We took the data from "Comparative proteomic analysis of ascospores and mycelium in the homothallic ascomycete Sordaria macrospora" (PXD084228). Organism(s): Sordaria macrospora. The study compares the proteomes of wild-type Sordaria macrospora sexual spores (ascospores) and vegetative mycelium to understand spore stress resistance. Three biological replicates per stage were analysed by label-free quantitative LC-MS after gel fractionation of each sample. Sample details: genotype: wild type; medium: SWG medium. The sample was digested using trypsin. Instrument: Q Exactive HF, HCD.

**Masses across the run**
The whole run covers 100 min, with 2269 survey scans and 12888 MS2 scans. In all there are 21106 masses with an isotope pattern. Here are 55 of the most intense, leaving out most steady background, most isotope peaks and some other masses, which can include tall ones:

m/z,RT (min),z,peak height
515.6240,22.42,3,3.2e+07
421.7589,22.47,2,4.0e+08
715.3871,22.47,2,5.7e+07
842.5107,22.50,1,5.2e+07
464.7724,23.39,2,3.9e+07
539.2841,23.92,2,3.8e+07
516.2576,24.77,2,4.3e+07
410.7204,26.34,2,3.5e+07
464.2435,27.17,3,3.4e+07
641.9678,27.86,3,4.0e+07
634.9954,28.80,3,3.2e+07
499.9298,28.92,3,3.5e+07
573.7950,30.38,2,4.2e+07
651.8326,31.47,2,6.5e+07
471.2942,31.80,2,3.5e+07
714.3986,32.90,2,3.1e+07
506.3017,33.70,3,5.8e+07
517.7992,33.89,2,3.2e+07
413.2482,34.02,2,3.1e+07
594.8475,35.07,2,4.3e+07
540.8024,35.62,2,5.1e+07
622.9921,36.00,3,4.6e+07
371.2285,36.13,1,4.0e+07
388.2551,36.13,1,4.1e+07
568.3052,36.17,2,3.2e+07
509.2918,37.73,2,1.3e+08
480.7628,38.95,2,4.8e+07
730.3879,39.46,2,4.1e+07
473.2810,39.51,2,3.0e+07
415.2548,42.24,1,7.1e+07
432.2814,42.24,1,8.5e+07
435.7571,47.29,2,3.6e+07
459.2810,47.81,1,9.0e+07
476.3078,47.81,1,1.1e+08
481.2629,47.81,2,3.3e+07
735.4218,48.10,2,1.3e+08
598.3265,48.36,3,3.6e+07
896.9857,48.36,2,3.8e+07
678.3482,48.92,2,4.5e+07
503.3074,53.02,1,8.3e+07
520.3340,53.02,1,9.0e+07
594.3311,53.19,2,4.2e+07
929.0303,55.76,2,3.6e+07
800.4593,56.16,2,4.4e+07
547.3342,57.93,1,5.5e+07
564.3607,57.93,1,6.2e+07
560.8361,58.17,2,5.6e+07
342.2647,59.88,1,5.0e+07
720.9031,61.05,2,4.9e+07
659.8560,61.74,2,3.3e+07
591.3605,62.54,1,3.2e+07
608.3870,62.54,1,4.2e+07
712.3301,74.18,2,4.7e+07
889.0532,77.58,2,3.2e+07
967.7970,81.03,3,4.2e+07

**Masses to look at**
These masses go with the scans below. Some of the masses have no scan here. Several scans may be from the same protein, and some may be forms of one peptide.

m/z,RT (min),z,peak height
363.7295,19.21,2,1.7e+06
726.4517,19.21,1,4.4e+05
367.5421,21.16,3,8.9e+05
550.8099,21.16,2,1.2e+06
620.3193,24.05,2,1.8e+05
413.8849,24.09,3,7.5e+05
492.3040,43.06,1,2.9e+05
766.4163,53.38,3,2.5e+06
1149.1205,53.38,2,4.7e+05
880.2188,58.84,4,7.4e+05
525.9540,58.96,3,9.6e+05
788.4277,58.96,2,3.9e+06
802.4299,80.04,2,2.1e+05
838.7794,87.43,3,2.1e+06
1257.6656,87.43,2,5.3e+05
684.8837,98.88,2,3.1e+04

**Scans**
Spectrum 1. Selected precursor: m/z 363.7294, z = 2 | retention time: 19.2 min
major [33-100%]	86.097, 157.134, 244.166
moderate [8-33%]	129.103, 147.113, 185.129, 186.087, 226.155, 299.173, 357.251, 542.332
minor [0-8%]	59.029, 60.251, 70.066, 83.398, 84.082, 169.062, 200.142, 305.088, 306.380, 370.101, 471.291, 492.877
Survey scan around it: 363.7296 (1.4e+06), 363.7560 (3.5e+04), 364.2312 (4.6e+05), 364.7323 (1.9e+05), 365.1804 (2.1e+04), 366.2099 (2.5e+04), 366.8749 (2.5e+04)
Interpretation: ALANLPK
Probability: 99%
From: adenosine kinase (SMACR_08849, A0A8S8ZX77)
Peak assignments: y1 147.113; y2 244.166; y3 357.251; y4 471.291; y5 542.332; b2 185.129; y1-H2O 129.103; y2-H2O 226.155; a2 157.134; int AN 186.087; int LAN 299.173; immonium P 70.066; immonium K-NH3 84.082; immonium L/I 86.097

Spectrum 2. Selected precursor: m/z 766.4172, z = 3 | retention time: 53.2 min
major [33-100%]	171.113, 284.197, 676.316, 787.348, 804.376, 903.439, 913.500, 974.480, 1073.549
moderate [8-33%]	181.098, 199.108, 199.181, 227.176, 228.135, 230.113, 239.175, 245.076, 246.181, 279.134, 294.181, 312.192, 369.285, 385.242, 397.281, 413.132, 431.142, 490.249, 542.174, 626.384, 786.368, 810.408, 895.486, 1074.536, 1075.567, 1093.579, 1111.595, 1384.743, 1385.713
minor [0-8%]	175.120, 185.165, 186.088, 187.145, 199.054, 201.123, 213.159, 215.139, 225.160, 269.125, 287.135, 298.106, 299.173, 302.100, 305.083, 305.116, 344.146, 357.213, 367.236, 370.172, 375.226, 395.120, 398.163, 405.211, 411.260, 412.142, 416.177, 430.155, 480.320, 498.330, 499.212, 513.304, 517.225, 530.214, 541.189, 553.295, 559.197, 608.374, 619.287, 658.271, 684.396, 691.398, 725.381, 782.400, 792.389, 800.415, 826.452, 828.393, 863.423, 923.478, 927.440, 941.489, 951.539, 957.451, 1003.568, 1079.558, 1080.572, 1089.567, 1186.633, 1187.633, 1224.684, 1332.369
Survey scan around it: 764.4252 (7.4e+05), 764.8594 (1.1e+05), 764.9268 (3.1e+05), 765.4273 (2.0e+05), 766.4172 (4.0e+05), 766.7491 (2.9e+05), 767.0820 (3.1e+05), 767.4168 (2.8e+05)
Interpretation: VAIITQGTEPTIVAVQGEDEVK
Probability: 99%
From: adenosine kinase (SMACR_08849, A0A8S8ZX77)
Peak assignments: y2 246.181; y3 375.226; y4 490.249; y5 619.287; y6 676.316; y7 804.376; y8 903.439; y9 974.480; y10 1073.549; y11 1186.633; y13 1384.743; b2 171.113; b3 284.197; b4 397.281; b5 498.330; b6 626.384; b9 913.500; b11 1111.595; b12 1224.684; y3-H2O 357.213; y7-H2O 786.368; y7-NH3 787.348; y9-NH3 957.451; b5-H2O 480.320; b6-H2O 608.374; b9-H2O 895.486; b11-H2O 1093.579; a4 369.285; int PT-H2O 181.098; int IV-CO 185.165; int QG 186.088; int IT-CO 187.145; int PT 199.108; int II-CO 199.181; int IV 213.159; int IT 215.139; int II 227.176; int VQ 228.135; int TQ 230.113; int ED 245.076; int TQG-H2O 269.125; int TQG 287.135; int PTI-H2O 294.181; int AVQ 299.173; int GED 302.100; int PTI 312.192; int DEV 344.146; int TIVA 385.242; int PTIV 411.260; int QGTE 416.177; int QGED 430.155; int GEDE 431.142; y11 isotope 1187.633

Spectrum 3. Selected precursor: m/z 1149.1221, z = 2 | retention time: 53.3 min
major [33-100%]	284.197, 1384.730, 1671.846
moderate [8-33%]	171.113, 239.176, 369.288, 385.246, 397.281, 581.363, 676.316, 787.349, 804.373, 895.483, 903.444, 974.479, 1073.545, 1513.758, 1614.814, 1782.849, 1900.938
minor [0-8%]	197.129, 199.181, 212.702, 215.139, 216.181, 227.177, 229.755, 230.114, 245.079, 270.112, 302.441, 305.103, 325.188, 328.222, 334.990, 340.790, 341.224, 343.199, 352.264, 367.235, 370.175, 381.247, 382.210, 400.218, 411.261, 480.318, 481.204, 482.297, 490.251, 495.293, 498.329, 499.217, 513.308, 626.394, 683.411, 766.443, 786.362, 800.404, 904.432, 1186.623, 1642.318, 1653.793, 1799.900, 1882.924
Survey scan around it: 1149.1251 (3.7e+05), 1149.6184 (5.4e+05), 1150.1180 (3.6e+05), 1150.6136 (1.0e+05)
The same neutral mass as scan 2, at another charge and at about the same time. Shared peaks include scan 2's y4, y6, y7, y8, y9, y10, y11 and y13.
Interpretation: VAIITQGTEPTIVAVQGEDEVK
Probability: 99%
From: adenosine kinase (SMACR_08849, A0A8S8ZX77)
Peak assignments: y4 490.251; y6 676.316; y7 804.373; y8 903.444; y9 974.479; y10 1073.545; y11 1186.623; y13 1384.730; y14 1513.758; y15 1614.814; y16 1671.846; y17 1799.900; y18 1900.938; b2 171.113; b3 284.197; b4 397.281; b5 498.329; b6 626.394; b7 683.411; y7-H2O 786.362; y7-NH3 787.349; y18-H2O 1882.924; b5-H2O 480.318; b8-H2O 766.443; b9-H2O 895.483; a4 369.288; int IT-H2O 197.129; int II-CO 199.181; int IT 215.139; int II 227.177; int TQ 230.114; int ITQ-H2O 325.188; int IIT 328.222; int ITQ 343.199; int TIVA 385.246; int ITQG 400.218; int PTIV 411.261; int PTIVA 482.297; int PTIVAV 581.363

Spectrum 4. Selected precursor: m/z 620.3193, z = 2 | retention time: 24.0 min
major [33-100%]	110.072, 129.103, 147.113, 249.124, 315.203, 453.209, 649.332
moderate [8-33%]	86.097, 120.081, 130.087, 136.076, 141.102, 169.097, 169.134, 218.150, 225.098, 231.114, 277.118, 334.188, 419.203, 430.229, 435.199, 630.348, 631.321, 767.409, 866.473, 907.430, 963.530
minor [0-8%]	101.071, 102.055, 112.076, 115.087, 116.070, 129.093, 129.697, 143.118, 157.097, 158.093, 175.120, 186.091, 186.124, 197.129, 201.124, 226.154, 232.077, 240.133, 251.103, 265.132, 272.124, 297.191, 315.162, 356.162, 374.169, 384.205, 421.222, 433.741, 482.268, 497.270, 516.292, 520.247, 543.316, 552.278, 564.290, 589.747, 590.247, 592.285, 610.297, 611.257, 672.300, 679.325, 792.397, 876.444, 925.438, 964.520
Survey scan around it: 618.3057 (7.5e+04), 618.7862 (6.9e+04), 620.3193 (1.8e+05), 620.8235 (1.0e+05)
Interpretation: EFPVHSIDPAK
Probability: 90%
From: adenosine kinase (SMACR_08849, A0A8S8ZX77)
Peak assignments: y1 147.113; y2 218.150; y3 315.203; y4 430.229; y5 543.316; y6 630.348; y7 767.409; y7++ 384.205; y8 866.473; y8++ 433.741; y9 963.530; y9++ 482.268; b2 277.118; b3 374.169; b5 610.297; b8 925.438; y1-H2O 129.103; y1-NH3 130.087; y2-NH3 201.124; y3-H2O 297.191; b3-H2O 356.162; b5-H2O 592.285; b6-H2O 679.325; b7-H2O 792.397; b8-H2O 907.430; a1 102.055; a2 249.124; int PA-CO 141.102; int PA 169.097; int PV-CO 169.134; int PV 197.129; int HS 225.098; int PVH 334.188; int PVHS 421.222; int HSID 453.209; int PVHSID 649.332; immonium L/I 86.097; immonium H 110.072; immonium F 120.081

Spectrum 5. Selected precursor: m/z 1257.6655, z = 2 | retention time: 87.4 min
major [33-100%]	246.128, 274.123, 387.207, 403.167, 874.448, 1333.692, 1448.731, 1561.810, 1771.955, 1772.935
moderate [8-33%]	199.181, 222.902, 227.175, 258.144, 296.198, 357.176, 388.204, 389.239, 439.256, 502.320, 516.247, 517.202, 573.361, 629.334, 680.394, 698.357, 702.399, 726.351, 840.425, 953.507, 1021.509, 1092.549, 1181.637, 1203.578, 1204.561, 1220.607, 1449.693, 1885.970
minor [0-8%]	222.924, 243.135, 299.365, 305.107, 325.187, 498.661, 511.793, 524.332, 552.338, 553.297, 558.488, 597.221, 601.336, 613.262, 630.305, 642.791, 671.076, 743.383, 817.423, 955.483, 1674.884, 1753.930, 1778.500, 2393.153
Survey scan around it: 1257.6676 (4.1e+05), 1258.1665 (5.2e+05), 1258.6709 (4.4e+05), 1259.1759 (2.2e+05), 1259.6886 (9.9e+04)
Interpretation: LLC[Carbamidomethyl]LENPLLDIQAFGDEALLEK
Probability: 98%
From: adenosine kinase (SMACR_08849, A0A8S8ZX77)
Peak assignments: y3 389.239; y4 502.320; y5 573.361; y6 702.399; y7 817.423; y8 874.448; y9 1021.509; y10 1092.549; y11 1220.607; y12 1333.692; y13 1448.731; y14 1561.810; y15 1674.884; y16 1771.955; y17 1885.970; b2 227.175; b3 387.207; b5 629.334; b6 743.383; b7 840.425; b8 953.507; b10 1181.637; y2-H2O 258.144; y11-NH3 1203.578; y16-H2O 1753.930; b6-NH3 726.351; a2 199.181; a5 601.336; int LE 243.135; int LC[Carbamidomethyl]-CO 246.128; int LC[Carbamidomethyl] 274.123; int NPL 325.187; int LEN 357.176; int PLLD 439.256; int LC[Carbamidomethyl]LE 516.247; int C[Carbamidomethyl]LEN 517.202; int PLLDI 552.338; int PLLDIQ 680.394

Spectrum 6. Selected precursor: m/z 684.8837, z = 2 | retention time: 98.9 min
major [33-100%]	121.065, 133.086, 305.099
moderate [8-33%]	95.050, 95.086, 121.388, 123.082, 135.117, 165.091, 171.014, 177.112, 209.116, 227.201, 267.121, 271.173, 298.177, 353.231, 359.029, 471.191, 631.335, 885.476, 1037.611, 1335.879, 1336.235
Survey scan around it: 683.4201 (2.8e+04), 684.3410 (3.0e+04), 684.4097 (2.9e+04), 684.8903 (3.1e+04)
Interpretation: not identified

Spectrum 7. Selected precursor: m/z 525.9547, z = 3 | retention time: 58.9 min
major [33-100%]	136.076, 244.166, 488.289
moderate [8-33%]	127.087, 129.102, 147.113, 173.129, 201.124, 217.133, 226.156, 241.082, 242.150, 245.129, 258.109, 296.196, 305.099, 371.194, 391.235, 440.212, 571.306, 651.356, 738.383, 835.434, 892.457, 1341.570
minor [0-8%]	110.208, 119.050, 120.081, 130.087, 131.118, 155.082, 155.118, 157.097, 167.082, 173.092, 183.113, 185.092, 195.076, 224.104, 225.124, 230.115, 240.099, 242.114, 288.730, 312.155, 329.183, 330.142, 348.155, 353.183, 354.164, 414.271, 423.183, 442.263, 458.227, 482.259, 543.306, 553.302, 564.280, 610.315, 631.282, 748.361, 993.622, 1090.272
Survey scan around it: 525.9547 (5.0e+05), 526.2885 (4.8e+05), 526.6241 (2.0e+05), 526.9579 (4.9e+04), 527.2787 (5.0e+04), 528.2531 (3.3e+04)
Interpretation: LSIQELGPSYPFPK
Probability: 99%
From: adenosine kinase (SMACR_08849, A0A8S8ZX77)
Peak assignments: y1 147.113; y2 244.166; y3 391.235; y4 488.289; y5 651.356; y6 738.383; y7 835.434; y8 892.457; b2 201.124; b4 442.263; b5 571.306; y1-H2O 129.102; y1-NH3 130.087; y2-H2O 226.156; b2-H2O 183.113; b3-H2O 296.196; b5-H2O 553.302; a2 173.129; a4 414.271; int GP-CO 127.087; int GP 155.082; int PS-CO 157.097; int PS-H2O 167.082; int PS 185.092; int PF-CO 217.133; int GPS-H2O 224.104; int QE-CO 230.115; int QE-H2O 240.099; int GPS 242.114; int IQ 242.150; int PF 245.129; int QE 258.109; int SIQ 329.183; int PSY 348.155; int IQE-H2O 353.183; int IQE 371.194; int SIQE 458.227; immonium F 120.081; immonium Y 136.076

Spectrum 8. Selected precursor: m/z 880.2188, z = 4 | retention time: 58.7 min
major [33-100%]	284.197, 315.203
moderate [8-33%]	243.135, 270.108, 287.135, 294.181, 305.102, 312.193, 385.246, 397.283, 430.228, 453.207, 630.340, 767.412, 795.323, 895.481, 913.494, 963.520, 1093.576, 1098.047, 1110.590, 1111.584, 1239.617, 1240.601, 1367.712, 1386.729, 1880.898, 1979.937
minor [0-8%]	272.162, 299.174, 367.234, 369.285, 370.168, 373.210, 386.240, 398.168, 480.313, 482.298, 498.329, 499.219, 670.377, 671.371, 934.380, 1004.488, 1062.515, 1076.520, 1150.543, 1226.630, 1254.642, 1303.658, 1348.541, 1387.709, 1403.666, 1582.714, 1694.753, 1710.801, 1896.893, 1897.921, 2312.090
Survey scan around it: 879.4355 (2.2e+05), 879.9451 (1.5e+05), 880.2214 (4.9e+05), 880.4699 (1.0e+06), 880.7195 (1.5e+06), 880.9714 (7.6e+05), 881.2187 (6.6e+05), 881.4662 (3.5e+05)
Against scan 2, this peptide measures about 1220.62 Da heavier. Recurring here: that scan's b3, b4, b5, b9 and b11. Shifted by that mass: scan 2's y6 to 1896.893 (y17 here).
Interpretation: VAIITQGTEPTIVAVQGEDEVKEFPVHSIDPAK
Probability: 99%
From: adenosine kinase (SMACR_08849, A0A8S8ZX77)
Peak assignments: y3 315.203; y4 430.228; y5++ 272.162; y6 630.340; y7 767.412; y9 963.520; y10 1110.590; y11 1239.617; y12 1367.712; y17 1896.893; y19++ 1062.515; y20++ 1098.047; y23++ 1254.642; b3 284.197; b4 397.283; b5 498.329; b9 913.494; b11 1111.584; y18-NH3++ 1004.488; b5-H2O 480.313; b9-H2O 895.481; b11-H2O 1093.576; a4 369.285; int TQG 287.135; int PTI-H2O 294.181; int PTI 312.193; int TIVA 385.246; int HSID 453.207; int PTIVA 482.298

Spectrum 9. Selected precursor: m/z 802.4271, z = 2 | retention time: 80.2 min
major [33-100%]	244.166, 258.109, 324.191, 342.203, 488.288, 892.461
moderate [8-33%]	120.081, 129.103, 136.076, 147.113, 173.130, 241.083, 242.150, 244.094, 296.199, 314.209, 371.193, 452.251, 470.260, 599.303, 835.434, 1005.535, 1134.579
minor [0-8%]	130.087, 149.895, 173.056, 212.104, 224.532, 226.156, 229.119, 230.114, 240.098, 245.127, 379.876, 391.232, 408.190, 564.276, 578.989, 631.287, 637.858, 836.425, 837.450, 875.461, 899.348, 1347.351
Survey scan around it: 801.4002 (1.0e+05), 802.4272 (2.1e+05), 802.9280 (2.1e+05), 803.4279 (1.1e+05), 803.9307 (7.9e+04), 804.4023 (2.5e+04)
Compared with scan 7, this peptide measures about 28.00 Da heavier. The peaks in common include that scan's y1, y2, y3, y4, y7 and y8. Shifted by that mass: scan 7's b2 to 229.119, b4 to 470.260, b5 to 599.303.
Interpretation: [Formyl]-LSIQELGPSYPFPK
Probability: 85%
From: adenosine kinase (SMACR_08849, A0A8S8ZX77)
Peak assignments: y1 147.113; y2 244.166; y3 391.232; y4 488.288; y7 835.434; y8 892.461; y9 1005.535; y10 1134.579; b2 229.119; b3 342.203; b4 470.260; b5 599.303; y1-H2O 129.103; y1-NH3 130.087; y2-H2O 226.156; b3-H2O 324.191; b4-H2O 452.251; a3 314.209; int QE-CO 230.114; int QE-H2O 240.098; int IQ 242.150; int PF 245.127; int QE 258.109; int IQE 371.193; int YPF 408.190; immonium F 120.081; immonium Y 136.076

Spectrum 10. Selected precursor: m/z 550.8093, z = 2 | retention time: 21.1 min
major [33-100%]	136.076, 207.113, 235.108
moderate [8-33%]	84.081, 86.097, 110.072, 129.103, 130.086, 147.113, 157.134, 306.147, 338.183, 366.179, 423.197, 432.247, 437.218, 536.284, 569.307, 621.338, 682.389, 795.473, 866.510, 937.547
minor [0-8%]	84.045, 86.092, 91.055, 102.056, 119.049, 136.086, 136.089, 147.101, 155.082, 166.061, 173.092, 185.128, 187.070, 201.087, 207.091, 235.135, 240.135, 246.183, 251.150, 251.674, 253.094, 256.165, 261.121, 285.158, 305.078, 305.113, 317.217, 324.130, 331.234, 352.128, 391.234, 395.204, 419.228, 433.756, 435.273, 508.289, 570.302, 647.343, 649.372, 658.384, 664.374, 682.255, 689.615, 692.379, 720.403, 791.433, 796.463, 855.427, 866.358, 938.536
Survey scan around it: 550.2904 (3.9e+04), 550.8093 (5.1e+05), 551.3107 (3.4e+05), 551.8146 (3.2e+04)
Interpretation: YAAILHDAVK
Probability: 99%
From: adenosine kinase (SMACR_08849, A0A8S8ZX77)
Peak assignments: y1 147.113; y2 246.183; y3 317.217; y4 432.247; y5 569.307; y5++ 285.158; y6 682.389; y7 795.473; y8 866.510; y8++ 433.756; y9 937.547; b2 235.108; b3 306.147; b4 419.228; b8 855.427; y1-H2O 129.103; y1-NH3 130.086; y6-H2O 664.374; a2 207.113; a4 391.234; int AI-CO 157.134; int AI 185.128; int DA 187.070; int LH 251.150; int HD 253.094; int AAI 256.165; int HDA 324.130; int LHD 366.179; int HDAV 423.197; int AILH 435.273; immonium K-NH3 84.081; immonium L/I 86.097; immonium H 110.072; immonium Y 136.076

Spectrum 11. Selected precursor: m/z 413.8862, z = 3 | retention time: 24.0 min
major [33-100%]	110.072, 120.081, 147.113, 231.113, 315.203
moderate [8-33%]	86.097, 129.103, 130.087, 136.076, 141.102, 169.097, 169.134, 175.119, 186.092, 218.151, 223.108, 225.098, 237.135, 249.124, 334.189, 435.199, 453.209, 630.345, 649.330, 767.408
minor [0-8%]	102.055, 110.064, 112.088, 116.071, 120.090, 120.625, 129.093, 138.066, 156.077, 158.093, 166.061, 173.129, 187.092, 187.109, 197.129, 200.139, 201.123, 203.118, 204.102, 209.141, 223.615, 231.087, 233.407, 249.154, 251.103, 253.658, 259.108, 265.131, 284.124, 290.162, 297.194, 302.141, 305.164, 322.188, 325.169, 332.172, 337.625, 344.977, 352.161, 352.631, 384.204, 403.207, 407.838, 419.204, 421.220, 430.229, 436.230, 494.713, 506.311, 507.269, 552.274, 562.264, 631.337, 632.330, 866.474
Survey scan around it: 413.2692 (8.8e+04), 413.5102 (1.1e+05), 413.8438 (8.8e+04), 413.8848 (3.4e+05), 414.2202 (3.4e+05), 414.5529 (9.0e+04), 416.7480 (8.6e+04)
The same neutral mass as scan 4, in a different charge state and at about the same time. Recurring here: scan 4's y1, y2, y3, y4, y6, y7, y7++ and y8.
Interpretation: EFPVHSIDPAK
Probability: 99%
From: adenosine kinase (SMACR_08849, A0A8S8ZX77)
Peak assignments: y1 147.113; y2 218.151; y3 315.203; y4 430.229; y6 630.345; y7 767.408; y7++ 384.204; y8 866.474; y1-H2O 129.103; y1-NH3 130.087; y2-H2O 200.139; y2-NH3 201.123; y3-H2O 297.194; b2-H2O 259.108; a1 102.055; a2 249.124; int PA-CO 141.102; int PA 169.097; int PV-CO 169.134; int PV 197.129; int VH-CO 209.141; int HS 225.098; int VH 237.135; int DPA 284.124; int PVH 334.189; int PVHS 421.220; int HSID 453.209; int PVHSID 649.330; immonium L/I 86.097; immonium H 110.072; immonium F 120.081

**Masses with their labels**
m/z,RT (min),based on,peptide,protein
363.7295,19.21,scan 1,ALANLPK,adenosine kinase (A0A8S8ZX77)
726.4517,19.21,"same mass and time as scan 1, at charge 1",ALANLPK,adenosine kinase (A0A8S8ZX77)
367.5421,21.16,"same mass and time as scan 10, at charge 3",YAAILHDAVK,adenosine kinase (A0A8S8ZX77)
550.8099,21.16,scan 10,YAAILHDAVK,adenosine kinase (A0A8S8ZX77)
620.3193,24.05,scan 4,EFPVHSIDPAK,adenosine kinase (A0A8S8ZX77)
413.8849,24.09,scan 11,EFPVHSIDPAK,adenosine kinase (A0A8S8ZX77)
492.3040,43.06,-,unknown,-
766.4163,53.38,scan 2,VAIITQGTEPTIVAVQGEDEVK,adenosine kinase (A0A8S8ZX77)
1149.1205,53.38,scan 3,VAIITQGTEPTIVAVQGEDEVK,adenosine kinase (A0A8S8ZX77)
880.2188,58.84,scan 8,VAIITQGTEPTIVAVQGEDEVKEFPVHSIDPAK,adenosine kinase (A0A8S8ZX77)
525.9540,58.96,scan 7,LSIQELGPSYPFPK,adenosine kinase (A0A8S8ZX77)
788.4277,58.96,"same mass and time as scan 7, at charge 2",LSIQELGPSYPFPK,adenosine kinase (A0A8S8ZX77)
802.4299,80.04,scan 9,[Formyl]-LSIQELGPSYPFPK,adenosine kinase (A0A8S8ZX77)
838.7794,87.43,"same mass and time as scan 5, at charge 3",LLC[Carbamidomethyl]LENPLLDIQAFGDEALLEK,adenosine kinase (A0A8S8ZX77)
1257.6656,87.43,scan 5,LLC[Carbamidomethyl]LENPLLDIQAFGDEALLEK,adenosine kinase (A0A8S8ZX77)
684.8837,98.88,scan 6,unknown,-

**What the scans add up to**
- Scans 1, 2, 3, 4, 5, 7, 8, 9, 10 and 11: 7 peptides of adenosine kinase (SMACR_08849, A0A8S8ZX77). These scans cover residues 118-139, 202-211, 353-359, 367-399 and 437-450 of its 457 residues.